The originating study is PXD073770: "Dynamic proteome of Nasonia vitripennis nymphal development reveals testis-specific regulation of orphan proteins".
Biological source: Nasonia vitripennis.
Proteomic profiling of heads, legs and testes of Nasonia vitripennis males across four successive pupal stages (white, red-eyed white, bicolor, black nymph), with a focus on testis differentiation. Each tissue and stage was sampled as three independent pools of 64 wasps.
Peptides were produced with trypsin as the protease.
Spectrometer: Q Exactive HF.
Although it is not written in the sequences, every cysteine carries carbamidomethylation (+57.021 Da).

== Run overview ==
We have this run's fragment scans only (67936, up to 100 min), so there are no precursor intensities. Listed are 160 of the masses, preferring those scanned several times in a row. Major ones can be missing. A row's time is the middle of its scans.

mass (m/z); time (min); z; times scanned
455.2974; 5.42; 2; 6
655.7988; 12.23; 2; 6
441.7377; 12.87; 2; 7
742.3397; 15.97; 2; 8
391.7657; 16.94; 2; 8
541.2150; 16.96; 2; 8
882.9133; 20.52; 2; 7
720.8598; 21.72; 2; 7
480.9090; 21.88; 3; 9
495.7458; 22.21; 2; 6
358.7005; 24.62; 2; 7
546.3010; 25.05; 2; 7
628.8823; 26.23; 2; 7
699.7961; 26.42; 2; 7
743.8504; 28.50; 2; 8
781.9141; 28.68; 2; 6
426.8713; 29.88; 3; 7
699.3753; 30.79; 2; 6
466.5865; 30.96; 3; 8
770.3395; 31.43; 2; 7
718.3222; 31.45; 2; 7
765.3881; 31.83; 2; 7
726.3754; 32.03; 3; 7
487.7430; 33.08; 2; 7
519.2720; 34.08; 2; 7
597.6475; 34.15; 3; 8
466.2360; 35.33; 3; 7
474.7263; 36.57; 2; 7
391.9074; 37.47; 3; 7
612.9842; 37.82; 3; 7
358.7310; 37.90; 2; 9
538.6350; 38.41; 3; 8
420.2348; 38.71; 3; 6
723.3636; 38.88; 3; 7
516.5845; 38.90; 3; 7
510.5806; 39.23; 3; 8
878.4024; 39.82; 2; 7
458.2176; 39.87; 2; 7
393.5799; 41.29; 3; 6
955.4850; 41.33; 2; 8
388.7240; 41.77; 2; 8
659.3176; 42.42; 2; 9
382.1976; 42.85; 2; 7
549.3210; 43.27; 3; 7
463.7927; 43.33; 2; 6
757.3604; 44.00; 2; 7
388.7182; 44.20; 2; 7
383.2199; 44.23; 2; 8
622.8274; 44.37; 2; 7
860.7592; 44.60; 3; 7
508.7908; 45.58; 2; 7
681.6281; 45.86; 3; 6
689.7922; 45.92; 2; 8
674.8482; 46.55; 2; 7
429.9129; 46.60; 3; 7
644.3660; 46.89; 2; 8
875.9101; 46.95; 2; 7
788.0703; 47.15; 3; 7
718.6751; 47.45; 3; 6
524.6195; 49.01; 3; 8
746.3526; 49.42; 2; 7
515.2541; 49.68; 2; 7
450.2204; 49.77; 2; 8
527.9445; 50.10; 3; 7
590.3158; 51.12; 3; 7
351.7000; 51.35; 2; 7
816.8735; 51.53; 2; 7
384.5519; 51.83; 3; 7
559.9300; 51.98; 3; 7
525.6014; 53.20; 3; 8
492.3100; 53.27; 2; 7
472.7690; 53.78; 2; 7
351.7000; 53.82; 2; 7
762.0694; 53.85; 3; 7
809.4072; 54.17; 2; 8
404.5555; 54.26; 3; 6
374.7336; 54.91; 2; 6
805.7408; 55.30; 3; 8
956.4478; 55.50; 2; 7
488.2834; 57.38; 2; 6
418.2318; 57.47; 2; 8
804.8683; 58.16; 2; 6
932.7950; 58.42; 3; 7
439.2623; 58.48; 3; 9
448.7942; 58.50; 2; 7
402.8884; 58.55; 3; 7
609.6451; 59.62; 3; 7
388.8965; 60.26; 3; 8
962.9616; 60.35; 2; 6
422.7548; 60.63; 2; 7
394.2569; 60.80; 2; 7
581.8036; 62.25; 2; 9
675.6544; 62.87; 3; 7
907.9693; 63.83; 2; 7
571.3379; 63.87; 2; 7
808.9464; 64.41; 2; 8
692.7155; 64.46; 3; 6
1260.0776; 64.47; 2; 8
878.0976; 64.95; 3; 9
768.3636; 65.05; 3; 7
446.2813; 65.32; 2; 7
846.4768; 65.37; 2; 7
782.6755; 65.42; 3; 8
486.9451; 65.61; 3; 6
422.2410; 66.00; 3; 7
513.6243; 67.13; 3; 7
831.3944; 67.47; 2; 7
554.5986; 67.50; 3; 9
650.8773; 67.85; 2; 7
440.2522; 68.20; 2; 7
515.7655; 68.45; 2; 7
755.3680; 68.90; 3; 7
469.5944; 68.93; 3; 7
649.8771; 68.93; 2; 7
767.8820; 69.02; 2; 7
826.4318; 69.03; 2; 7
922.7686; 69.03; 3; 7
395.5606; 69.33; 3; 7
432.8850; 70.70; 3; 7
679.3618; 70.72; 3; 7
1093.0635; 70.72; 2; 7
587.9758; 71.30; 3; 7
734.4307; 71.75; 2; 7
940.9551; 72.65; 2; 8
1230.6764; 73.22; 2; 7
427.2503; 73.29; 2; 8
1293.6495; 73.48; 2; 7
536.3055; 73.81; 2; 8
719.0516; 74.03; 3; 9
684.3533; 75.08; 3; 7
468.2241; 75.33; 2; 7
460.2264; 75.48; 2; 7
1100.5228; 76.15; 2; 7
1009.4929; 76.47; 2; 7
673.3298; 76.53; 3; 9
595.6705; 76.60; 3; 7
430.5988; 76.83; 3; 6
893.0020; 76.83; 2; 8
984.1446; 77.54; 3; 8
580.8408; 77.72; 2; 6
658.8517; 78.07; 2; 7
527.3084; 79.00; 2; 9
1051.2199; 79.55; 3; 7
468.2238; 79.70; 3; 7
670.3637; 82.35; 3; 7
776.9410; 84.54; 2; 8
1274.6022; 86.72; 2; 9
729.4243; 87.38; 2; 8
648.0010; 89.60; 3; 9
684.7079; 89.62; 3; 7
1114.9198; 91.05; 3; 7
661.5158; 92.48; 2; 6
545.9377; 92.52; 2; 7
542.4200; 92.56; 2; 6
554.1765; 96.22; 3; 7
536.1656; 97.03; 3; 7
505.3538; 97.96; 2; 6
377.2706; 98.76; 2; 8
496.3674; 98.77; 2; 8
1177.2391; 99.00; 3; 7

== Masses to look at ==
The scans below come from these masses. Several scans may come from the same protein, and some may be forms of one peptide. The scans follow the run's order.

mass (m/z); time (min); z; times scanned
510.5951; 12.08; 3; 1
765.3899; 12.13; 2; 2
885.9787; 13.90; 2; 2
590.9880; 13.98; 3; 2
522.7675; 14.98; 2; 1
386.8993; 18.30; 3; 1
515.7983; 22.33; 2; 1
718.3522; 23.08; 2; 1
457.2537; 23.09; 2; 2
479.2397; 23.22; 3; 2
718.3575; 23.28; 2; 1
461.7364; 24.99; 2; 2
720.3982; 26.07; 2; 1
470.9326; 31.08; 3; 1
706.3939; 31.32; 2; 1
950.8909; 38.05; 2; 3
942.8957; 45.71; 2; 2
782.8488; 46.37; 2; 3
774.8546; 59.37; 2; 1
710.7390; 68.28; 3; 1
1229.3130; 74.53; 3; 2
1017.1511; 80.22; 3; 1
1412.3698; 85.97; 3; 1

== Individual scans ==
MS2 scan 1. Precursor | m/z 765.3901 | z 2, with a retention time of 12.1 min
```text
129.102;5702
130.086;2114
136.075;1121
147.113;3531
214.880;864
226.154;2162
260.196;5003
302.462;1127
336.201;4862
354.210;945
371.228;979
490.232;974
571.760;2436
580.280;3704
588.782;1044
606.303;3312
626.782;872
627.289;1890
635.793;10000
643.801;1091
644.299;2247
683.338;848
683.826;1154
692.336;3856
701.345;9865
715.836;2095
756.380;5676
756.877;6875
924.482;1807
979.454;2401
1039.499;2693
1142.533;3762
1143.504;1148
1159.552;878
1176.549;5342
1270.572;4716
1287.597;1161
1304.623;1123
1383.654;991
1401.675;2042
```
Proposed sequence: KPQHDQSGTYQIK - 0.99
Source protein: non-specific serine/threonine protein kinase (A0A7M7T6N7)
Peaks accounted for: y(1)-H2O 129.102, y(1)-NH3 130.086, imm. Y 136.075, y(1) 147.113, b(2) 226.154, y(2) 260.196, b(3)-H2O 336.201, b(3) 354.210, y(3)-NH3 371.228, b(9)(2+) 490.232, b(10)(2+) 571.760, y(10)-NH3(2+) 580.280, y(10)(2+) 588.782, b(5) 606.303, b(11)-H2O(2+) 626.782, b(11)-NH3(2+) 627.289, b(11)(2+) 635.793, y(11)-H2O(2+) 643.801, y(11)-NH3(2+) 644.299, b(12)-H2O(2+) 683.338, b(12)-NH3(2+) 683.826, b(12)(2+) 692.336, y(12)(2+) 701.345, precursor-H2O(2+) 756.380, precursor-NH3(2+) 756.877, y(8) 924.482, b(9) 979.454, y(9) 1039.499, b(10) 1142.533, y(10)-NH3 1159.552, y(10) 1176.549, b(11) 1270.572, y(11)-NH3 1287.597, y(11) 1304.623, b(12) 1383.654, y(12) 1401.675

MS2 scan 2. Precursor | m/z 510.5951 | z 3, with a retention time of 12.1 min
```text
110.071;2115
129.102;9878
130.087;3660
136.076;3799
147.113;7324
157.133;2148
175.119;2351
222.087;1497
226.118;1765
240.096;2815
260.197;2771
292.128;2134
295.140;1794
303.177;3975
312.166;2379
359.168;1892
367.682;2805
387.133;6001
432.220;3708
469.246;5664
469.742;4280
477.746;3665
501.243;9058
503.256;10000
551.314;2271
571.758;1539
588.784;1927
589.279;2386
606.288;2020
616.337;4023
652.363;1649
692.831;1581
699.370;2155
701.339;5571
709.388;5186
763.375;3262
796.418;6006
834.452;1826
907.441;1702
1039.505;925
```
The same neutral mass as scan 1, in a different charge state and at about the same time. Recurring here: that scan's b(10)(2+), y(1), y(2), y(9), y(10)(2+) and y(12)(2+).
Proposed sequence: KPQHDQSGTYQIK - 0.99
Source protein: non-specific serine/threonine protein kinase (A0A7M7T6N7)
Peaks accounted for: imm. H 110.071, y(1)-H2O 129.102, y(1)-NH3 130.087, imm. Y 136.076, y(1) 147.113, int. PQ 226.118, y(2) 260.197, int. YQ 292.128, b(5)-NH3(2+) 295.140, b(6)-NH3(2+) 359.168, b(6)(2+) 367.682, y(4) 551.314, b(10)(2+) 571.758, y(10)(2+) 588.784, b(5)-NH3 589.279, y(5) 652.363, y(12)-NH3(2+) 692.831, y(12)(2+) 701.339, y(6) 709.388, y(7) 796.418, y(8)-NH3 907.441, y(9) 1039.505
Another precursor seems to contribute: QQM[Oxidation]IAEQR, charge 2, m/z 510.25; its peaks: y(1) 175.119, y(2) 303.177, y(3) 432.220, y(4) 503.256, y(5) 616.337, y(6) 763.375

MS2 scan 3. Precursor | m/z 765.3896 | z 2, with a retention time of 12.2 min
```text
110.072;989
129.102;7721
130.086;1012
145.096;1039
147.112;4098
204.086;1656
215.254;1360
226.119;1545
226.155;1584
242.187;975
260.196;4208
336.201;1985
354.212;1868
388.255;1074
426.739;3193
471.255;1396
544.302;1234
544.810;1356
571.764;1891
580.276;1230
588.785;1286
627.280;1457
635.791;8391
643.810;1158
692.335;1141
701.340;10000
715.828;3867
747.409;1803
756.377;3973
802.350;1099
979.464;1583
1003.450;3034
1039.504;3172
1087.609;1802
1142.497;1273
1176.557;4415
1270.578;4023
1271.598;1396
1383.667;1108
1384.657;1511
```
Same precursor as scan 1 and at about the same time. Recurring here: scan 1's b(12), b(12)(2+), y(1), y(2), y(9), y(10), y(10)(2+) and y(12)(2+).
Proposed sequence: KPQHDQSGTYQIK - 0.99
Source protein: non-specific serine/threonine protein kinase (A0A7M7T6N7)
Peaks accounted for: imm. H 110.072, y(1)-H2O 129.102, y(1)-NH3 130.086, y(1) 147.112, int. PQ 226.119, b(2) 226.155, y(2)-H2O 242.187, y(2) 260.196, b(3)-H2O 336.201, b(3) 354.212, y(3) 388.255, b(10)(2+) 571.764, y(10)-NH3(2+) 580.276, y(10)(2+) 588.785, b(11)-NH3(2+) 627.280, b(11)(2+) 635.791, y(11)-H2O(2+) 643.810, b(12)(2+) 692.335, y(12)(2+) 701.340, precursor-H2O(2+) 756.377, b(9) 979.464, y(9) 1039.504, y(10) 1176.557, b(11) 1270.578, b(12) 1383.667, y(12)-NH3 1384.657

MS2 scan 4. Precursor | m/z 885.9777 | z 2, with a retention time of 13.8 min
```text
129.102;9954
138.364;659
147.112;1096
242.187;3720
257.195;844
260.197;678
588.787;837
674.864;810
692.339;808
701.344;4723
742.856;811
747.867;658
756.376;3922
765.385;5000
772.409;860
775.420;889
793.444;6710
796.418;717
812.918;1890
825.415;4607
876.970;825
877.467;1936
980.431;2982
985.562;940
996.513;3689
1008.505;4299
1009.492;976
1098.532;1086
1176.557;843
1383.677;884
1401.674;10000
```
Compared with scan 1, this peptide measures about 241.18 Da heavier. The peaks in common include scan 1's y(1), y(2), y(10), y(10)(2+), y(12) and y(12)(2+). Shifted by that mass, divided by the ion's charge: that scan's b(11)(2+) to 756.376 (b(13)(2+) here), b(12)(2+) to 812.918 (b(14)(2+) here).
Proposed sequence: IKKPQHDQSGTYQIK - 0.99
Source protein: non-specific serine/threonine protein kinase (A0A7M7T6N7)
Peaks accounted for: y(1)-H2O 129.102, y(1) 147.112, b(2) 242.187, int. KK 257.195, y(2) 260.197, y(10)(2+) 588.787, y(12)-H2O(2+) 692.339, y(12)(2+) 701.344, b(13)-NH3(2+) 747.867, b(13)(2+) 756.376, y(13)(2+) 765.385, y(7) 796.418, b(14)(2+) 812.918, precursor-H2O(2+) 876.970, precursor-NH3(2+) 877.467, y(10) 1176.557, b(12) 1383.677, y(12) 1401.674

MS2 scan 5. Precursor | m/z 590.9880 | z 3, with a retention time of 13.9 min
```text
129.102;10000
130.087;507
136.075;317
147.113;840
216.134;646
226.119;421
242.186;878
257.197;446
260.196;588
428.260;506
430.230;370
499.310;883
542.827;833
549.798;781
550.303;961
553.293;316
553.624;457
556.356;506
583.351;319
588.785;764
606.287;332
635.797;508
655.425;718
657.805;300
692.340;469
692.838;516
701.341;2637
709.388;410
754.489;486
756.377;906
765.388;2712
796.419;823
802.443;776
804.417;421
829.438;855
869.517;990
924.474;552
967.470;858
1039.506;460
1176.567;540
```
Same neutral mass as scan 4, at another charge and at about the same time. Shared peaks include that scan's b(13)(2+), y(1), y(2), y(7), y(10), y(10)(2+), y(12)(2+) and y(13)(2+).
Proposed sequence: IKKPQHDQSGTYQIK - 0.99
Source protein: non-specific serine/threonine protein kinase (A0A7M7T6N7)
Peaks accounted for: y(1)-H2O 129.102, y(1)-NH3 130.087, imm. Y 136.075, y(1) 147.113, int. PQ 226.119, b(2) 242.186, int. KK 257.197, y(2) 260.196, y(14)(3+) 553.293, y(14)(3+)+i 553.624, y(10)(2+) 588.785, y(12)-H2O(2+) 692.340, y(12)-H2O(2+)+i 692.838, y(12)(2+) 701.341, y(6) 709.388, b(13)(2+) 756.377, y(13)(2+) 765.388, y(7) 796.419, b(14)-NH3(2+) 804.417, y(14)(2+) 829.438, y(8) 924.474, y(9) 1039.506, y(10) 1176.567

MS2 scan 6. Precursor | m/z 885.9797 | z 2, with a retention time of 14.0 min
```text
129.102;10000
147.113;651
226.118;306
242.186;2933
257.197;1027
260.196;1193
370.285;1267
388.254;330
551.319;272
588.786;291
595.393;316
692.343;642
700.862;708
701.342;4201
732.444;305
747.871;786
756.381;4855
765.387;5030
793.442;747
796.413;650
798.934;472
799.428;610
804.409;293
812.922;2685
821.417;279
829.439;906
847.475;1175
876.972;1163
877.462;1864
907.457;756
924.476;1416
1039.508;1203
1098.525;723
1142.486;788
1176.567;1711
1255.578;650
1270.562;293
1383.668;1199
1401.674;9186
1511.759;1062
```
Same neutral mass as scan 5, in a different charge state and at about the same time. Shared peaks include that scan's y(7), y(8), y(9), y(10), y(10)(2+), y(12)(2+), y(13)(2+) and y(14)(2+).
Proposed sequence: IKKPQHDQSGTYQIK - 0.99
Source protein: non-specific serine/threonine protein kinase (A0A7M7T6N7)
Peaks accounted for: y(1)-H2O 129.102, y(1) 147.113, int. PQ 226.118, b(2) 242.186, int. KK 257.197, y(2) 260.196, b(3) 370.285, y(3) 388.254, y(4) 551.319, y(10)(2+) 588.786, b(5) 595.393, b(12)(2+) 692.343, y(12)(2+) 701.342, b(6) 732.444, b(13)-NH3(2+) 747.871, b(13)(2+) 756.381, y(13)(2+) 765.387, y(7) 796.413, b(14)-NH3(2+) 804.409, b(14)(2+) 812.922, y(14)(2+) 829.439, b(7) 847.475, precursor-H2O(2+) 876.972, precursor-NH3(2+) 877.462, y(8)-NH3 907.457, y(8) 924.476, y(9) 1039.508, y(10) 1176.567, y(12)-H2O 1383.668, y(12) 1401.674, b(13) 1511.759

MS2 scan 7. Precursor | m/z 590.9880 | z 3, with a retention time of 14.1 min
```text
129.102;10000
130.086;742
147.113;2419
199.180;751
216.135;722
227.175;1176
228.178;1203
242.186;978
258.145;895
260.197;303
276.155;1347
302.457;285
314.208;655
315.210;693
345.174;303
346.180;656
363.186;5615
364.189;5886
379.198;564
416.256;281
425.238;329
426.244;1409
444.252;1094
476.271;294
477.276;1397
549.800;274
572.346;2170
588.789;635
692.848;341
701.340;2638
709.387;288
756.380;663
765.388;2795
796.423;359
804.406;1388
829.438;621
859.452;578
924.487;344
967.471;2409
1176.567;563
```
The same precursor as scan 5 and at about the same time. Shared peaks include scan 5's y(6), y(7), y(8), y(10), y(10)(2+), y(12)(2+), y(13)(2+) and y(14)(2+).
Proposed sequence: IKKPQHDQSGTYQIK - 0.99
Source protein: non-specific serine/threonine protein kinase (A0A7M7T6N7)
Peaks accounted for: y(1)-H2O 129.102, y(1)-NH3 130.086, y(1) 147.113, b(2) 242.186, y(2) 260.197, y(10)(2+) 588.789, y(12)(2+) 701.340, y(6) 709.387, b(13)(2+) 756.380, y(13)(2+) 765.388, y(7) 796.423, b(14)-NH3(2+) 804.406, y(14)(2+) 829.438, y(8) 924.487, y(10) 1176.567

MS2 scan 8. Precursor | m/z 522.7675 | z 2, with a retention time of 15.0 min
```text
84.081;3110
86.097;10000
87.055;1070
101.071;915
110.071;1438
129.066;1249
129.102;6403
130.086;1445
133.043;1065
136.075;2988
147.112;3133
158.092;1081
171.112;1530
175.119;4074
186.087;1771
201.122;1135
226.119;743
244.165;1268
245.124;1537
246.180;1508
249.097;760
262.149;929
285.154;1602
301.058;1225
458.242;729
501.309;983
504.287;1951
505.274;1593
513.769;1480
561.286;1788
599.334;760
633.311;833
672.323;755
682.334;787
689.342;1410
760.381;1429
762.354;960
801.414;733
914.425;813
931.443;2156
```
Proposed sequence: IGNAQGEEVK - 0.99
Source protein: non-specific serine/threonine protein kinase (A0A7M7T6N7)
Peaks accounted for: imm. K-NH3 84.081, imm. L/I 86.097, imm. N 87.055, imm. Q 101.071, y(1)-H2O 129.102, y(1)-NH3 130.086, y(1) 147.112, int. NA-CO 158.092, b(2) 171.112, int. NA 186.087, y(2) 246.180, b(3) 285.154, y(5) 561.286, y(6)-NH3 672.323, y(6) 689.342, y(7) 760.381, y(9)-NH3 914.425, y(9) 931.443

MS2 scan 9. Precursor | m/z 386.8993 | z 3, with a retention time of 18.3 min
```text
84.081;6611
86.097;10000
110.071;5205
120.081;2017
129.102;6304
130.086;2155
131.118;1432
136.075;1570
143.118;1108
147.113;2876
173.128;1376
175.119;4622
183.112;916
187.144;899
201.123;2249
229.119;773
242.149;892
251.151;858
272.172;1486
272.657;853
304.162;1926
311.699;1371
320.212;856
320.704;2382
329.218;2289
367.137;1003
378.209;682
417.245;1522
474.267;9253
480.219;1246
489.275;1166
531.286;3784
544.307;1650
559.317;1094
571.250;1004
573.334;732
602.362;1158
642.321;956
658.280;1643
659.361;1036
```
Proposed sequence: KLKDTVGIER - 0.99
Source protein: non-specific serine/threonine protein kinase (A0A7M7T6N7)
Peaks accounted for: imm. K-NH3 84.081, imm. L/I 86.097, y(1) 175.119, y(2) 304.162, y(3) 417.245, y(4) 474.267, y(5) 573.334

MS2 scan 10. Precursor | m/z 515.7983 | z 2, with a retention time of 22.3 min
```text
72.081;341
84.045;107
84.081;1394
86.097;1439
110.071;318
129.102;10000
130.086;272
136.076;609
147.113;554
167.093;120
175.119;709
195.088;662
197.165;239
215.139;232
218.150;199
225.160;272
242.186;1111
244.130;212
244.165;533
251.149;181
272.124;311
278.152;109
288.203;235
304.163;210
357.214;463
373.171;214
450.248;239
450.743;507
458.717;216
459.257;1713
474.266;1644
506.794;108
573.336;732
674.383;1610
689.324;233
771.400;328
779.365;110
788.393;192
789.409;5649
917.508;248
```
Compared with scan 9, the neutral mass is about 128.09 Da lighter. The peaks in common include scan 9's y(1), y(2), y(4) and y(5).
Proposed sequence: LKDTVGIER - 0.99
Source protein: non-specific serine/threonine protein kinase (A0A7M7T6N7)
Peaks accounted for: imm. V 72.081, imm. E-H2O 84.045, imm. K-NH3 84.081, imm. L/I 86.097, y(1) 175.119, b(2)-NH3 225.160, b(2) 242.186, int. KD 244.130, y(2) 304.163, b(3) 357.214, int. DTVG 373.171, y(8)-H2O(2+) 450.248, y(8)-NH3(2+) 450.743, y(8)(2+) 459.257, y(4) 474.266, precursor-H2O(2+) 506.794, y(5) 573.336, y(6) 674.383, y(7)-H2O 771.400, y(7) 789.409, y(8) 917.508

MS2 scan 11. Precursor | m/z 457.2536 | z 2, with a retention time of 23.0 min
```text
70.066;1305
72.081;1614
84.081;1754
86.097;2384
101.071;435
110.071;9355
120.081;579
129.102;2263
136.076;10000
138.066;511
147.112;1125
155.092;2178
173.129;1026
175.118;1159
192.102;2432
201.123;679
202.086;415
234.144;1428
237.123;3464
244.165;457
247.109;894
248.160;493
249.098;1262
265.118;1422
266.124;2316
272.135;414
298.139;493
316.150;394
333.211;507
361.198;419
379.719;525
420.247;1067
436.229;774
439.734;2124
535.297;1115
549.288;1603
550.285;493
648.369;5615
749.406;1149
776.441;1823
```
Proposed sequence: HQLVFNR - 0.99
Source protein: non-specific serine/threonine protein kinase (A0A7M7T6N7)
Peaks accounted for: imm. V 72.081, imm. L/I 86.097, imm. Q 101.071, imm. H 110.071, imm. F 120.081, y(1) 175.118, b(2)-NH3 249.098, b(2) 266.124, y(2)-NH3 272.135, b(3)-H2O 361.198, y(3) 436.229, y(4) 535.297, y(6) 776.441
Another precursor seems to contribute: YTVESVSK, charge 2, m/z 456.74; its peaks: y(1) 147.112, y(2) 234.144, b(2) 265.118, y(3) 333.211, y(4) 420.247, y(5) 549.288, y(7) 749.406

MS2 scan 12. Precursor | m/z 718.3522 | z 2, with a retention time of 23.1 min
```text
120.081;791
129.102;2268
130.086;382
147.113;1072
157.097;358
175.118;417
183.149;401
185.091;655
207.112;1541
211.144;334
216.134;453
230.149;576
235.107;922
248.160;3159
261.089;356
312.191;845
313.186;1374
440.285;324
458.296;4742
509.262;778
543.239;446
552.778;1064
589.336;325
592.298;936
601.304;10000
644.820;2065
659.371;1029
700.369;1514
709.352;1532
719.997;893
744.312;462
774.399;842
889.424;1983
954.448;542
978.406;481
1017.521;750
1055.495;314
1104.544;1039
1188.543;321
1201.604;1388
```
Proposed sequence: FSPSKDDGGSPITK - 0.90
Source protein: non-specific serine/threonine protein kinase (A0A7M7T6N7)
Peaks accounted for: imm. F 120.081, y(1)-H2O 129.102, y(1)-NH3 130.086, y(1) 147.113, int. SP-CO 157.097, int. PI-CO 183.149, int. SP 185.091, a(2) 207.112, int. PI 211.144, int. SK 216.134, y(2)-H2O 230.149, b(2) 235.107, y(2) 248.160, int. PIT 312.191, int. PSK 313.186, y(4)-H2O 440.285, y(4) 458.296, y(10)(2+) 509.262, int. PSKDD 543.239, y(11)(2+) 552.778, y(12)-H2O(2+) 592.298, y(12)(2+) 601.304, y(13)(2+) 644.820, y(7) 659.371, precursor-H2O(2+) 709.352, y(8) 774.399, y(9) 889.424, b(10) 978.406, y(10) 1017.521, y(11) 1104.544, b(12) 1188.543, y(12) 1201.604

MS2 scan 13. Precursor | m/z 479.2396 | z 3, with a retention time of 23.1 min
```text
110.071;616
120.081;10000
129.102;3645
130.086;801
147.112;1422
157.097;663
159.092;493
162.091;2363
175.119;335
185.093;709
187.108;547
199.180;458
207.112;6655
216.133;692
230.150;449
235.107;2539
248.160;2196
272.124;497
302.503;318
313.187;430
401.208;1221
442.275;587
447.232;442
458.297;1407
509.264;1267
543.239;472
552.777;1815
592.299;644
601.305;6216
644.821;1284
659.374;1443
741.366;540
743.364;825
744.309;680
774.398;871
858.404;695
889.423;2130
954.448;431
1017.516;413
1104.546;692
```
The same neutral mass as scan 12, at another charge and at about the same time. The peaks in common include that scan's y(8), y(9), y(10), y(10)(2+), y(11), y(11)(2+), y(12)(2+) and y(13)(2+).
Proposed sequence: FSPSKDDGGSPITK - 0.99
Source protein: non-specific serine/threonine protein kinase (A0A7M7T6N7)
Peaks accounted for: imm. F 120.081, y(1)-H2O 129.102, y(1)-NH3 130.086, y(1) 147.112, int. SP-CO 157.097, int. SP 185.093, a(2) 207.112, int. SK 216.133, y(2)-H2O 230.150, b(2) 235.107, y(2) 248.160, int. SPS 272.124, int. PSK 313.187, y(12)(3+) 401.208, y(4) 458.297, y(10)(2+) 509.264, int. PSKDD 543.239, y(11)(2+) 552.777, y(12)-H2O(2+) 592.299, y(12)(2+) 601.305, y(13)(2+) 644.821, y(7) 659.374, y(8) 774.398, y(9) 889.423, y(10) 1017.516, y(11) 1104.546

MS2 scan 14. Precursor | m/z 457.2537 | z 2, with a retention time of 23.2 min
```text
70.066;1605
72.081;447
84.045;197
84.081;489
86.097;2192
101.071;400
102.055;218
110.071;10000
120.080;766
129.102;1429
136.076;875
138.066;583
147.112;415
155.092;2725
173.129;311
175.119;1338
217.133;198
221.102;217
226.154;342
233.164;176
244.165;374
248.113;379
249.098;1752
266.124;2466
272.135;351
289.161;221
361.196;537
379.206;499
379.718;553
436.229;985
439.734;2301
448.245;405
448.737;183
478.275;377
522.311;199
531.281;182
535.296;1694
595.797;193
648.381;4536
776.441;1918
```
The same precursor as scan 11 and at about the same time. Recurring here: that scan's b(2), y(1), y(3), y(4) and y(6).
Proposed sequence: HQLVFNR - 0.99
Source protein: non-specific serine/threonine protein kinase (A0A7M7T6N7)
Peaks accounted for: imm. V 72.081, imm. Q-NH3 84.045, imm. L/I 86.097, imm. Q 101.071, imm. H 110.071, imm. F 120.080, y(1) 175.119, b(2)-H2O 248.113, b(2)-NH3 249.098, b(2) 266.124, y(2)-NH3 272.135, y(2) 289.161, b(3)-H2O 361.196, b(3) 379.206, y(3) 436.229, precursor-H2O(2+) 448.245, precursor-NH3(2+) 448.737, b(4) 478.275, y(4) 535.296, y(5) 648.381, y(6) 776.441

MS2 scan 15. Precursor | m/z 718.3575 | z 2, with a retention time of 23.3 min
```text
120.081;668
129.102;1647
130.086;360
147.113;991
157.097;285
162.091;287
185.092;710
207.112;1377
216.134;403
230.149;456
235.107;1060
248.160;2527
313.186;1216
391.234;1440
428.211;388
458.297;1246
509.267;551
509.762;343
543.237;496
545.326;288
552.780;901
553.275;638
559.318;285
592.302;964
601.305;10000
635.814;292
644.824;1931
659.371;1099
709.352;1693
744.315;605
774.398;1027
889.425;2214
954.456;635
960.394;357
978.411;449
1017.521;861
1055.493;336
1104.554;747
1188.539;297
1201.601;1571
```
The same neutral mass as scan 13, at another charge and at about the same time. Shared peaks include scan 13's y(8), y(9), y(10), y(10)(2+), y(11), y(11)(2+), y(12)(2+) and y(13)(2+).
Proposed sequence: FSPSKDDGGSPITK - 0.99
Source protein: non-specific serine/threonine protein kinase (A0A7M7T6N7)
Peaks accounted for: imm. F 120.081, y(1)-H2O 129.102, y(1)-NH3 130.086, y(1) 147.113, int. SP-CO 157.097, int. SP 185.092, a(2) 207.112, int. SK 216.134, y(2)-H2O 230.149, b(2) 235.107, y(2) 248.160, int. PSK 313.186, int. PSKD 428.211, y(4) 458.297, y(10)(2+) 509.267, int. PSKDD 543.237, y(5) 545.326, y(11)(2+) 552.780, y(12)-H2O(2+) 592.302, y(12)(2+) 601.305, y(13)-H2O(2+) 635.814, y(13)(2+) 644.824, y(7) 659.371, precursor-H2O(2+) 709.352, y(8) 774.398, y(9) 889.425, b(10)-H2O 960.394, b(10) 978.411, y(10) 1017.521, y(11) 1104.554, b(12) 1188.539, y(12) 1201.601

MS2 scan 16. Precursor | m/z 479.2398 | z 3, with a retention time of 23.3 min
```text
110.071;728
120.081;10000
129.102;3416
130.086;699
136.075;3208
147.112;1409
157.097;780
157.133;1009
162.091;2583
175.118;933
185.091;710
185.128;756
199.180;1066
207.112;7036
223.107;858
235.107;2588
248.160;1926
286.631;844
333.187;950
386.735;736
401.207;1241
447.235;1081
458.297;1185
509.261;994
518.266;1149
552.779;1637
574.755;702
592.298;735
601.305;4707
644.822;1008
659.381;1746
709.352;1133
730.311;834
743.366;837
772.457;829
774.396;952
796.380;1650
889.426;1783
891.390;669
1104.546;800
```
The same precursor as scan 13 and at about the same time. Shared peaks include that scan's y(8), y(9), y(10)(2+), y(11), y(11)(2+), y(12)(2+), y(12)(3+) and y(13)(2+).
Proposed sequence: FSPSKDDGGSPITK - 0.99
Source protein: non-specific serine/threonine protein kinase (A0A7M7T6N7)
Peaks accounted for: imm. F 120.081, y(1)-H2O 129.102, y(1)-NH3 130.086, y(1) 147.112, int. SP-CO 157.097, int. SP 185.091, a(2) 207.112, b(2) 235.107, y(2) 248.160, y(12)(3+) 401.207, y(4) 458.297, y(10)(2+) 509.261, y(11)(2+) 552.779, y(12)-H2O(2+) 592.298, y(12)(2+) 601.305, y(13)(2+) 644.822, y(8) 774.396, y(9) 889.426, b(9) 891.390, y(11) 1104.546

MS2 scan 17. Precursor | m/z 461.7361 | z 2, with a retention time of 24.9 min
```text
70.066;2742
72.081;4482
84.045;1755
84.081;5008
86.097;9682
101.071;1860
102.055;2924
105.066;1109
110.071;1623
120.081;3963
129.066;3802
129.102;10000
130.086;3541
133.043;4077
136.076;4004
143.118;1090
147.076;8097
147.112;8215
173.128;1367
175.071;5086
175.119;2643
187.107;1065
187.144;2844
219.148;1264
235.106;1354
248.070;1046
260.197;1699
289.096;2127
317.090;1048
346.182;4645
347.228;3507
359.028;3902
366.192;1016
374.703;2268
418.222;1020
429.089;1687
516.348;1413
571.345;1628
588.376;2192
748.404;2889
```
Proposed sequence: SSCQLSIK - 0.99
Source protein: non-specific serine/threonine protein kinase (A0A7M7T6N7)
Peaks accounted for: imm. Q-NH3 84.045, imm. K-NH3 84.081, imm. L/I 86.097, imm. Q 101.071, y(1)-H2O 129.102, y(1)-NH3 130.086, imm. C(cam) 133.043, a(2) 147.076, y(1) 147.112, b(2) 175.071, int. SC 248.070, y(2) 260.197, int. CQ 289.096, b(3)-H2O 317.090, y(3) 347.228, y(6)-NH3(2+) 366.192, y(6)(2+) 374.703, y(7)(2+) 418.222, y(5)-NH3 571.345, y(5) 588.376, y(6) 748.404

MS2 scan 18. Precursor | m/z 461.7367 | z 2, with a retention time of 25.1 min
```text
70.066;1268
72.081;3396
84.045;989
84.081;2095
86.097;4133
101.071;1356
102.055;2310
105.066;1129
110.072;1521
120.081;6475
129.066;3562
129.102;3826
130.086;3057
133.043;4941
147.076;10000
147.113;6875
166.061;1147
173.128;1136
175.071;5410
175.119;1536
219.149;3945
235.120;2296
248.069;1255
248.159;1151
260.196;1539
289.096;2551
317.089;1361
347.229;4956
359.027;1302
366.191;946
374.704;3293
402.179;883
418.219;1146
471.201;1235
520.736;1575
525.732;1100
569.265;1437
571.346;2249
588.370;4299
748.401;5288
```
Same precursor as scan 17 and at about the same time. The peaks in common include that scan's b(2), y(1), y(2), y(3), y(5), y(6), y(6)(2+) and y(7)(2+).
Proposed sequence: SSCQLSIK - 0.99
Source protein: non-specific serine/threonine protein kinase (A0A7M7T6N7)
Peaks accounted for: imm. Q-NH3 84.045, imm. K-NH3 84.081, imm. L/I 86.097, imm. Q 101.071, y(1)-H2O 129.102, y(1)-NH3 130.086, imm. C(cam) 133.043, a(2) 147.076, y(1) 147.113, b(2) 175.071, int. SC 248.069, y(2) 260.196, int. CQ 289.096, b(3)-H2O 317.089, y(3) 347.229, y(6)-NH3(2+) 366.191, y(6)(2+) 374.704, int. CQL 402.179, y(7)(2+) 418.219, y(5)-NH3 571.346, y(5) 588.370, y(6) 748.401

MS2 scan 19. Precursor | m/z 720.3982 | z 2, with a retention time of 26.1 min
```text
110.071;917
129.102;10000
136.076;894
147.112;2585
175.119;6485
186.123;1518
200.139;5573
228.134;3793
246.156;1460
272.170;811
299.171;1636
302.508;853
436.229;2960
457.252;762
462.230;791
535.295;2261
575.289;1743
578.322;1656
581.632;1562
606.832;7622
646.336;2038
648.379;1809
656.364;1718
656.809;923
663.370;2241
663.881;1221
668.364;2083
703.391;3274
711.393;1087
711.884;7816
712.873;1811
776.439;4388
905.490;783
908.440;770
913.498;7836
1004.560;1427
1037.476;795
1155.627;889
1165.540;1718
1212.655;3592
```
Compared with scan 14, this peptide measures about 526.29 Da heavier. The peaks in common include scan 14's y(1), y(3), y(4), y(5) and y(6). Shifted by that mass: that scan's b(3) to 905.490 (b(9) here), b(4) to 1004.560 (b(10) here).
Proposed sequence: NLGGGKHQLVFNR - 0.99
Source protein: non-specific serine/threonine protein kinase (A0A7M7T6N7)
Peaks accounted for: imm. H 110.071, y(1) 175.119, int. GK 186.123, a(2) 200.139, b(2) 228.134, y(3) 436.229, y(7)(2+) 457.252, y(4) 535.295, y(10)(2+) 578.322, y(11)(2+) 606.832, b(7)-H2O 646.336, y(5) 648.379, y(12)(2+) 663.370, precursor-H2O(2+) 711.393, precursor-NH3(2+) 711.884, y(6) 776.439, b(9) 905.490, y(7) 913.498, b(10) 1004.560, y(10) 1155.627, y(11) 1212.655

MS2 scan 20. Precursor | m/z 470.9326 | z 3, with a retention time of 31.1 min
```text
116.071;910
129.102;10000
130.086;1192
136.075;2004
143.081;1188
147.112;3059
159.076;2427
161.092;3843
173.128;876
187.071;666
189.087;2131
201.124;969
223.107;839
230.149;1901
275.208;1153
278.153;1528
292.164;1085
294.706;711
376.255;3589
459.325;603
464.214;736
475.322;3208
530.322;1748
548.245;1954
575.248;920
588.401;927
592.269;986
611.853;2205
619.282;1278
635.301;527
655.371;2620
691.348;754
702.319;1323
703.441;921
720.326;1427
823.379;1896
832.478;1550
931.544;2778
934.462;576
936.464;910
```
Proposed sequence: TSYKVEDLVTKK - 0.99
Source protein: non-specific serine/threonine protein kinase (A0A7M7T6N7)
Peaks accounted for: y(1)-H2O 129.102, y(1)-NH3 130.086, imm. Y 136.075, y(1) 147.112, a(2) 161.092, int. VT-CO 173.128, b(2) 189.087, int. VT 201.124, int. TK 230.149, y(2) 275.208, int. YK 292.164, y(5)(2+) 294.706, y(3) 376.255, y(4) 475.322, y(9)(2+) 530.322, y(5) 588.401, y(10)(2+) 611.853, y(11)(2+) 655.371, b(7) 823.379, y(7) 832.478, y(8) 931.544, b(8) 936.464

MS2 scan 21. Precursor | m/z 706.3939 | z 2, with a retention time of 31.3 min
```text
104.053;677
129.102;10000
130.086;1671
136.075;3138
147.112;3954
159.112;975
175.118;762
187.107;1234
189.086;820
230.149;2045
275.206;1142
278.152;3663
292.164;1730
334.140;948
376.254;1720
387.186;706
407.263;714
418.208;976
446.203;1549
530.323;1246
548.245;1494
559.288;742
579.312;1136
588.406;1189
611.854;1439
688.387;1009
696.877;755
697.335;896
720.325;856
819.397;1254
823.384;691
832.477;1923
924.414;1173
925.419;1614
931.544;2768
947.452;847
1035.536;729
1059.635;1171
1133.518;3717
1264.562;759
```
Proposed sequence: TSYKVEDLVTKK at M+1 - 0.99
Source protein: non-specific serine/threonine protein kinase (A0A7M7T6N7)
Peaks accounted for: y(1)-H2O 129.102, y(1)-NH3 130.086, imm. Y 136.075, y(1) 147.112, b(2) 189.086, int. TK 230.149, y(2) 275.206, int. YK 292.164, b(3)-H2O 334.140, y(3) 376.254, y(9)(2+) 530.323, b(5) 579.312, y(5) 588.406, y(10)(2+) 611.854, b(7) 823.384, y(7) 832.477, y(8) 931.544, b(9) 1035.536, y(9) 1059.635

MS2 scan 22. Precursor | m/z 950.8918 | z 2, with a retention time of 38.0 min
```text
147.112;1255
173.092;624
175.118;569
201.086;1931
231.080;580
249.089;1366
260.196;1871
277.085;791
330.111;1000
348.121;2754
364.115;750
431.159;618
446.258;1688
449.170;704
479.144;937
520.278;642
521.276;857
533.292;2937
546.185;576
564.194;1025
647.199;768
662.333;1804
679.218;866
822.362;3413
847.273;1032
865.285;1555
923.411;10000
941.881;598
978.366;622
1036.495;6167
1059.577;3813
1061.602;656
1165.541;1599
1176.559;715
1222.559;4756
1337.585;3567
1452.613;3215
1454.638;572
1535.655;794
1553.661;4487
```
Proposed sequence: AEM[Oxidation]TDDGEITCESGELK - 0.99
Source protein: non-specific serine/threonine protein kinase (A0A7M7T6N7)
Peaks accounted for: y(1) 147.112, a(2) 173.092, b(2) 201.086, int. M[Oxidation]T-H2O 231.080, int. M[Oxidation]T 249.089, y(2) 260.196, int. EM[Oxidation] 277.085, b(3)-H2O 330.111, b(3) 348.121, int. M[Oxidation]TD 364.115, b(4)-H2O 431.159, y(4) 446.258, b(4) 449.170, int. M[Oxidation]TDD 479.144, y(5) 533.292, b(5)-H2O 546.185, b(5) 564.194, y(6) 662.333, b(6) 679.218, y(7) 822.362, b(8)-H2O 847.273, b(8) 865.285, y(8) 923.411, precursor-H2O(2+) 941.881, b(9) 978.366, y(9) 1036.495, y(10) 1165.541, y(11) 1222.559, y(12) 1337.585, y(13) 1452.613, y(14)-H2O 1535.655, y(14) 1553.661

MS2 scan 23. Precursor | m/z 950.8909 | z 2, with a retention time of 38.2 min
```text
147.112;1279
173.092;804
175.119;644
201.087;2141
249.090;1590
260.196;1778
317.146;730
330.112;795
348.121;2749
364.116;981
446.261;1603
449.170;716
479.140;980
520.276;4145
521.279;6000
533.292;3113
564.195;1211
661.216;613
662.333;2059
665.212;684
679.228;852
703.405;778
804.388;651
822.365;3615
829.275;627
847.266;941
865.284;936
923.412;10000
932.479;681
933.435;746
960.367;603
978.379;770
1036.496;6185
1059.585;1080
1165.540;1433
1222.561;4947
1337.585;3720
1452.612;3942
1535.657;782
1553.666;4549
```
The same precursor as scan 22 and at about the same time. Shared peaks include that scan's y(7), y(8), y(9), y(10), y(11), y(12), y(13) and y(14).
Proposed sequence: AEM[Oxidation]TDDGEITCESGELK - 0.99
Source protein: non-specific serine/threonine protein kinase (A0A7M7T6N7)
Peaks accounted for: y(1) 147.112, a(2) 173.092, b(2) 201.087, int. M[Oxidation]T 249.090, y(2) 260.196, b(3)-H2O 330.112, b(3) 348.121, int. M[Oxidation]TD 364.116, y(4) 446.261, b(4) 449.170, int. M[Oxidation]TDD 479.140, y(5) 533.292, b(5) 564.195, b(6)-H2O 661.216, y(6) 662.333, b(6) 679.228, y(7) 822.365, b(8) 865.284, y(8) 923.412, b(9)-H2O 960.367, b(9) 978.379, y(9) 1036.496, y(10) 1165.540, y(11) 1222.561, y(12) 1337.585, y(13) 1452.612, y(14)-H2O 1535.657, y(14) 1553.666

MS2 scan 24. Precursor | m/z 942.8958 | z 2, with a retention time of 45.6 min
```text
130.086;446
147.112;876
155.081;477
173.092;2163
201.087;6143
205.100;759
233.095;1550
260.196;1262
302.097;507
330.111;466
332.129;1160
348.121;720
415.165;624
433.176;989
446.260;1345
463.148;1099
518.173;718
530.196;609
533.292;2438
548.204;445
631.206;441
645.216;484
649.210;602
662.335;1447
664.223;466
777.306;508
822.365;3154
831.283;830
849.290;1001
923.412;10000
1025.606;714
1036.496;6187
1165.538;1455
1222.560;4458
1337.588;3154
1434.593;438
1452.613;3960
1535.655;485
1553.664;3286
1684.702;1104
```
Compared with scan 23, this peptide measures about 15.99 Da lighter. Recurring here: scan 23's y(7), y(8), y(9), y(10), y(11), y(12), y(13) and y(14). Moved by the same mass: that scan's b(3) to 332.129, b(4) to 433.176, b(5) to 548.204, b(8) to 849.290.
Proposed sequence: AEMTDDGEITCESGELK - 0.99
Source protein: non-specific serine/threonine protein kinase (A0A7M7T6N7)
Peaks accounted for: y(1)-NH3 130.086, y(1) 147.112, a(2) 173.092, b(2) 201.087, int. MT-CO 205.100, int. MT 233.095, y(2) 260.196, int. DGE 302.097, int. MTD-H2O 330.111, b(3) 332.129, int. MTD 348.121, b(4)-H2O 415.165, b(4) 433.176, y(4) 446.260, int. MTDD 463.148, b(5)-H2O 530.196, y(5) 533.292, b(5) 548.204, b(6)-H2O 645.216, y(6) 662.335, y(7) 822.365, b(8)-H2O 831.283, b(8) 849.290, y(8) 923.412, y(9) 1036.496, y(10) 1165.538, y(11) 1222.560, y(12) 1337.588, y(13)-H2O 1434.593, y(13) 1452.613, y(14)-H2O 1535.655, y(14) 1553.664, y(15) 1684.702

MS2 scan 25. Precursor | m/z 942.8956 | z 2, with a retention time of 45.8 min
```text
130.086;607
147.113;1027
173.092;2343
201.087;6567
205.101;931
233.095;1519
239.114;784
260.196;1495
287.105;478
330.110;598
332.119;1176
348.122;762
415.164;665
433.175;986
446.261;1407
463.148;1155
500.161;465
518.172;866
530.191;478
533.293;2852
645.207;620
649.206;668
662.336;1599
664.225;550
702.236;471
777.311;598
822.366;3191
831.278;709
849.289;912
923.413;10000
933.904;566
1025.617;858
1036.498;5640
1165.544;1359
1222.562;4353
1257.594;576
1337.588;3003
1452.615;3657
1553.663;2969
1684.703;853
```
The same precursor as scan 24 and at about the same time. The peaks in common include scan 24's y(8), y(9), y(10), y(11), y(12), y(13), y(14) and y(15).
Proposed sequence: AEMTDDGEITCESGELK - 0.99
Source protein: non-specific serine/threonine protein kinase (A0A7M7T6N7)
Peaks accounted for: y(1)-NH3 130.086, y(1) 147.113, a(2) 173.092, b(2) 201.087, int. MT-CO 205.101, int. MT 233.095, y(2) 260.196, int. MTD-H2O 330.110, int. MTD 348.122, b(4)-H2O 415.164, b(4) 433.175, y(4) 446.261, int. MTDD 463.148, b(5)-H2O 530.191, y(5) 533.293, y(6) 662.336, b(7)-H2O 702.236, y(7) 822.366, b(8)-H2O 831.278, b(8) 849.289, y(8) 923.413, y(9) 1036.498, y(10) 1165.544, y(11) 1222.562, y(12) 1337.588, y(13) 1452.615, y(14) 1553.663, y(15) 1684.703

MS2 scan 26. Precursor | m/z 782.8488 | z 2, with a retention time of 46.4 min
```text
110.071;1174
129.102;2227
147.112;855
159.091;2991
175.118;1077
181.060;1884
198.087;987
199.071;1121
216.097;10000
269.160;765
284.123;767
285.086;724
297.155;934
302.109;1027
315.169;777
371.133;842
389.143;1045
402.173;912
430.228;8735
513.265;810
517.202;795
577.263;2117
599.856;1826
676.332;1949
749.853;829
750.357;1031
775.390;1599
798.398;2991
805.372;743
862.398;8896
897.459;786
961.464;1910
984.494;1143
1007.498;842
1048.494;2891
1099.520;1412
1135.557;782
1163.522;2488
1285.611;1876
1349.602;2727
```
Proposed sequence: SQWDSVGEVM[Oxidation]PGEK - 0.99
Source protein: non-specific serine/threonine protein kinase (A0A7M7T6N7)
Peaks accounted for: y(1)-H2O 129.102, y(1) 147.112, imm. W 159.091, b(2)-H2O 198.087, b(2)-NH3 199.071, b(2) 216.097, int. PGE 284.123, y(3)-H2O 315.169, int. WDS-H2O 371.133, int. WDS 389.143, b(3) 402.173, y(4) 430.228, y(5)-CH4SO 513.265, b(4) 517.202, y(5) 577.263, y(6) 676.332, y(8)-CH4SO 798.398, y(7) 805.372, y(8) 862.398, y(9)-CH4SO 897.459, y(9) 961.464, y(10)-CH4SO 984.494, y(10) 1048.494, y(11)-CH4SO 1099.520, y(11) 1163.522, y(12) 1349.602

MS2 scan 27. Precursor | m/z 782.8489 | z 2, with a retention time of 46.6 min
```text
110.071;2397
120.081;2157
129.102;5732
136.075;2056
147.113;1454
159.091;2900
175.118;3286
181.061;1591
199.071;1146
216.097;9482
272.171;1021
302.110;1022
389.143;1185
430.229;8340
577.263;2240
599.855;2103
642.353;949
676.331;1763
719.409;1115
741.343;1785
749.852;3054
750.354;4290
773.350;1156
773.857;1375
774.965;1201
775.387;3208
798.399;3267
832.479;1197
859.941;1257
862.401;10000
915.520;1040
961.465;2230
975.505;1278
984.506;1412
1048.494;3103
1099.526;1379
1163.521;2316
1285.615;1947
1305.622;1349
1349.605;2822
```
Same precursor as scan 26 and at about the same time. Shared peaks include scan 26's y(4), y(5), y(6), y(8), y(9), y(10), y(11) and y(12).
Proposed sequence: SQWDSVGEVM[Oxidation]PGEK - 0.99
Source protein: non-specific serine/threonine protein kinase (A0A7M7T6N7)
Peaks accounted for: y(1)-H2O 129.102, y(1) 147.113, imm. W 159.091, b(2)-NH3 199.071, b(2) 216.097, int. WD 302.110, int. WDS 389.143, y(4) 430.229, y(5) 577.263, y(6) 676.331, y(8)-CH4SO 798.399, y(8) 862.401, y(9) 961.465, y(10) 1048.494, y(11)-CH4SO 1099.526, y(11) 1163.521, y(12) 1349.605

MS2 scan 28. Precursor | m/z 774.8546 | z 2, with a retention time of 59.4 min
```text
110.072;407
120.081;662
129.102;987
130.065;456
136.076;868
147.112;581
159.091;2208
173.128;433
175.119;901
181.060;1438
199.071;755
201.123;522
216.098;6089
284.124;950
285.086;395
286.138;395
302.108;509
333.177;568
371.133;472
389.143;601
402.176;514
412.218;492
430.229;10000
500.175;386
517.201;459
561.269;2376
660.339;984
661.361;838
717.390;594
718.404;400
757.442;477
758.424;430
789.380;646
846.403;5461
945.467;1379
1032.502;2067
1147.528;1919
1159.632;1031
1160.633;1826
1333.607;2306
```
Against scan 26, the neutral mass is about 15.99 Da lighter. Recurring here: scan 26's b(2), b(3), b(4), y(1) and y(4). Shifted by that mass: that scan's y(5) to 561.269, y(6) to 660.339, y(7) to 789.380, y(8) to 846.403, y(9) to 945.467.
Proposed sequence: SQWDSVGEVMPGEK - 0.99
Source protein: non-specific serine/threonine protein kinase (A0A7M7T6N7)
Peaks accounted for: y(1)-H2O 129.102, y(1) 147.112, imm. W 159.091, b(2)-NH3 199.071, b(2) 216.098, int. PGE 284.124, int. VGE 286.138, y(3) 333.177, int. WDS-H2O 371.133, int. WDS 389.143, b(3) 402.176, y(4)-H2O 412.218, y(4) 430.229, b(4)-NH3 500.175, b(4) 517.201, y(5) 561.269, y(6) 660.339, y(7) 789.380, y(8) 846.403, y(9) 945.467, y(10) 1032.502, y(11) 1147.528, y(12) 1333.607

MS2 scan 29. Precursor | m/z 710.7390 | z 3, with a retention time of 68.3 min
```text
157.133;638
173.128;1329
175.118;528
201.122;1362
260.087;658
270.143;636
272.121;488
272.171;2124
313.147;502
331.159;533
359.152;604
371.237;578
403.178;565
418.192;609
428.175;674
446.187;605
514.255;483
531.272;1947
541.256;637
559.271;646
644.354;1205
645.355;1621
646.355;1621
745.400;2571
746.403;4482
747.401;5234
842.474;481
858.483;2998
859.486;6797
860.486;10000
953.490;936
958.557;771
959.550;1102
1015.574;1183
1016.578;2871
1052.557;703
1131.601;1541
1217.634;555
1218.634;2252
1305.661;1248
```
Proposed sequence: ALPLKDVEIVVGEDKITYK - 0.60
Source protein: non-specific serine/threonine protein kinase (A0A7M7T6N7), if the peptide is right
Peaks accounted for: a(2) 157.133, y(15)-H2O(2+) 859.486, b(16)(2+) 860.486, y(8) 953.490, y(9) 1052.557

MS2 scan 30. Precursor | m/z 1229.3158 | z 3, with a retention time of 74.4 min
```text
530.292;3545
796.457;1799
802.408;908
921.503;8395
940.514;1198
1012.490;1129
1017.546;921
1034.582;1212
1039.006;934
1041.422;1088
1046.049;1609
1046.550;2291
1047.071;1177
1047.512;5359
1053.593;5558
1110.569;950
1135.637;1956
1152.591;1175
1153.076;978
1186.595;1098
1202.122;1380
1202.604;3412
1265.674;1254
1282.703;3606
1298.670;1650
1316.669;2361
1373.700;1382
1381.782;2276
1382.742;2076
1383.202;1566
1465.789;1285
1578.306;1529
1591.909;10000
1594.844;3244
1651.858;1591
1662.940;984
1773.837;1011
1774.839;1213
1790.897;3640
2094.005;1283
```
Proposed sequence: KGESKPIAEIPDTVEGPCNAPIVFTIPYKVEGTK at M+1 - 0.90
Source protein: non-specific serine/threonine protein kinase (A0A7M7T6N7)
Peaks accounted for: b(5) 530.292, y(14)(2+) 796.457, y(8) 921.503, b(9) 940.514, y(18)(2+) 1017.546, y(9) 1034.582, b(20)-NH3(2+) 1039.006, y(19)(2+) 1046.049, y(19)(2+)+i 1046.550, b(20)(2+) 1047.512, b(10) 1053.593, y(20)(2+) 1110.569, y(10) 1135.637, b(22)(2+) 1152.591, b(23)(2+) 1202.122, b(12) 1265.674, y(11) 1282.703, y(24)(2+) 1316.669, b(26)-H2O(2+) 1373.700, y(12) 1381.782, b(14) 1465.789, y(29)(2+) 1578.306, y(14) 1591.909, b(15) 1594.844, b(16) 1651.858, y(15) 1662.940, b(20) 2094.005

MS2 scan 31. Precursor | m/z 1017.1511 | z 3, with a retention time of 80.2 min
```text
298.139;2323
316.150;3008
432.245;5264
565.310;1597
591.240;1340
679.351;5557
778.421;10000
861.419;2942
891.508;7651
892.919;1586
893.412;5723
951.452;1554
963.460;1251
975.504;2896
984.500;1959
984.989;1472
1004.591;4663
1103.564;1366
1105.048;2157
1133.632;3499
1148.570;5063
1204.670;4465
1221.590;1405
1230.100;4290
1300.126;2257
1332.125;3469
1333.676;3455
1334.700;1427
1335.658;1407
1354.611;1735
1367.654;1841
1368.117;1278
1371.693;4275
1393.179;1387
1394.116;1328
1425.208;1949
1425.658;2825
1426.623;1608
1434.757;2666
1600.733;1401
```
Proposed sequence: VTDAGM[Oxidation]YSCVSNADKTEAELIVNYLNR - 0.99
Source protein: non-specific serine/threonine protein kinase (A0A7M7T6N7)
Peaks accounted for: b(3)-H2O 298.139, b(3) 316.150, y(4) 565.310, b(6) 591.240, y(5) 679.351, y(6) 778.421, y(7) 891.508, y(17)(2+) 975.504, y(8) 1004.591, y(19)(2+) 1105.048, y(9) 1133.632, y(20)(2+) 1148.570, y(10) 1204.670, y(21)-NH3(2+) 1221.590, y(21)(2+) 1230.100, y(23)-CH4SO(2+) 1300.126, y(23)(2+) 1332.125, y(24)(2+) 1367.654, y(12) 1434.757

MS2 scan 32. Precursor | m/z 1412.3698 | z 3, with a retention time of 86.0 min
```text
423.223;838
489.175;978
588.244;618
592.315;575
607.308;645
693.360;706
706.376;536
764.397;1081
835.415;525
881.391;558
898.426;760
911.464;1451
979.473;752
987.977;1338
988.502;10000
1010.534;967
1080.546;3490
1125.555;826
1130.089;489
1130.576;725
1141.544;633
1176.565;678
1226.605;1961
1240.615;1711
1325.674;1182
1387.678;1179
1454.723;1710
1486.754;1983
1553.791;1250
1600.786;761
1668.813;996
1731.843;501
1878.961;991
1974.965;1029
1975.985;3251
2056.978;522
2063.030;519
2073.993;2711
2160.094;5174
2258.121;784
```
Proposed sequence: IGNAQGEEVKDVFVNMQDVPSPPLDVEVTDVFATSCVVK at M+2 - 0.99
Source protein: non-specific serine/threonine protein kinase (A0A7M7T6N7)
Peaks accounted for: int. PPLD 423.223, int. NMQD 489.175, y(5) 592.315, int. PSPPLD 607.308, y(6) 693.360, y(7) 764.397, b(9)-NH3 881.391, b(9) 898.426, y(8) 911.464, b(18)(2+) 987.977, y(18)(2+) 988.502, y(9) 1010.534, y(20)(2+) 1080.546, y(10) 1125.555, y(21)(2+) 1130.089, b(11) 1141.544, y(11) 1226.605, b(12) 1240.615, y(12) 1325.674, b(13) 1387.678, y(13) 1454.723, b(14) 1486.754, y(14) 1553.791, b(15) 1600.786, y(15) 1668.813, b(16) 1731.843, y(17) 1878.961, y(36)(2+) 1974.965, y(18) 1975.985, b(19)-NH3 2056.978, y(19) 2063.030, b(19) 2073.993, y(20) 2160.094

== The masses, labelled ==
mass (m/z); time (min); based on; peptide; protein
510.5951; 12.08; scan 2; KPQHDQSGTYQIK; non-specific serine/threonine protein kinase (A0A7M7T6N7)
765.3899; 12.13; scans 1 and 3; KPQHDQSGTYQIK; non-specific serine/threonine protein kinase (A0A7M7T6N7)
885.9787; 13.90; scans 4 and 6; IKKPQHDQSGTYQIK; non-specific serine/threonine protein kinase (A0A7M7T6N7)
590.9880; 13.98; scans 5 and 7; IKKPQHDQSGTYQIK; non-specific serine/threonine protein kinase (A0A7M7T6N7)
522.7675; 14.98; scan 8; IGNAQGEEVK; non-specific serine/threonine protein kinase (A0A7M7T6N7)
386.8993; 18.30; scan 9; KLKDTVGIER; non-specific serine/threonine protein kinase (A0A7M7T6N7)
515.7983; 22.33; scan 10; LKDTVGIER; non-specific serine/threonine protein kinase (A0A7M7T6N7)
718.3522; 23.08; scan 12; FSPSKDDGGSPITK; non-specific serine/threonine protein kinase (A0A7M7T6N7)
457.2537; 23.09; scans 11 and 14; HQLVFNR; non-specific serine/threonine protein kinase (A0A7M7T6N7)
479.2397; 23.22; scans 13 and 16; FSPSKDDGGSPITK; non-specific serine/threonine protein kinase (A0A7M7T6N7)
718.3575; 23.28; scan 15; FSPSKDDGGSPITK; non-specific serine/threonine protein kinase (A0A7M7T6N7)
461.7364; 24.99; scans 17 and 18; SSCQLSIK; non-specific serine/threonine protein kinase (A0A7M7T6N7)
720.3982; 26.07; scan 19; NLGGGKHQLVFNR; non-specific serine/threonine protein kinase (A0A7M7T6N7)
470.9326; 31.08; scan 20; TSYKVEDLVTKK; non-specific serine/threonine protein kinase (A0A7M7T6N7)
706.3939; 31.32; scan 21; TSYKVEDLVTKK at M+1; non-specific serine/threonine protein kinase (A0A7M7T6N7)
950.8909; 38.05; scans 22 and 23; AEM[Oxidation]TDDGEITCESGELK; non-specific serine/threonine protein kinase (A0A7M7T6N7)
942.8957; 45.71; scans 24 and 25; AEMTDDGEITCESGELK; non-specific serine/threonine protein kinase (A0A7M7T6N7)
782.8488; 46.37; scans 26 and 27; SQWDSVGEVM[Oxidation]PGEK; non-specific serine/threonine protein kinase (A0A7M7T6N7)
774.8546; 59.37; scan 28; SQWDSVGEVMPGEK; non-specific serine/threonine protein kinase (A0A7M7T6N7)
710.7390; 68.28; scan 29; ALPLKDVEIVVGEDKITYK (uncertain); non-specific serine/threonine protein kinase (A0A7M7T6N7), if the peptide is right
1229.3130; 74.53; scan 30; KGESKPIAEIPDTVEGPCNAPIVFTIPYKVEGTK at M+1; non-specific serine/threonine protein kinase (A0A7M7T6N7)
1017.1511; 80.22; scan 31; VTDAGM[Oxidation]YSCVSNADKTEAELIVNYLNR; non-specific serine/threonine protein kinase (A0A7M7T6N7)
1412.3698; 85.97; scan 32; IGNAQGEEVKDVFVNMQDVPSPPLDVEVTDVFATSCVVK at M+2; non-specific serine/threonine protein kinase (A0A7M7T6N7)

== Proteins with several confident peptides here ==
- Scans 1, 2, 3, 4, 5, 6, 7, 8, 9, 10, 11, 12, 13, 14, 15, 16, 17, 18, 19, 20, 21, 22, 23, 24, 25, 26, 27, 28, 30, 31 and 32: 15 peptides of non-specific serine/threonine protein kinase (A0A7M7T6N7). These scans cover residues 2347-2373, 2377-2386, 2421-2492, 2525-2592 and 2604-2629 of its 9453 residues. Scan 29 may belong here too.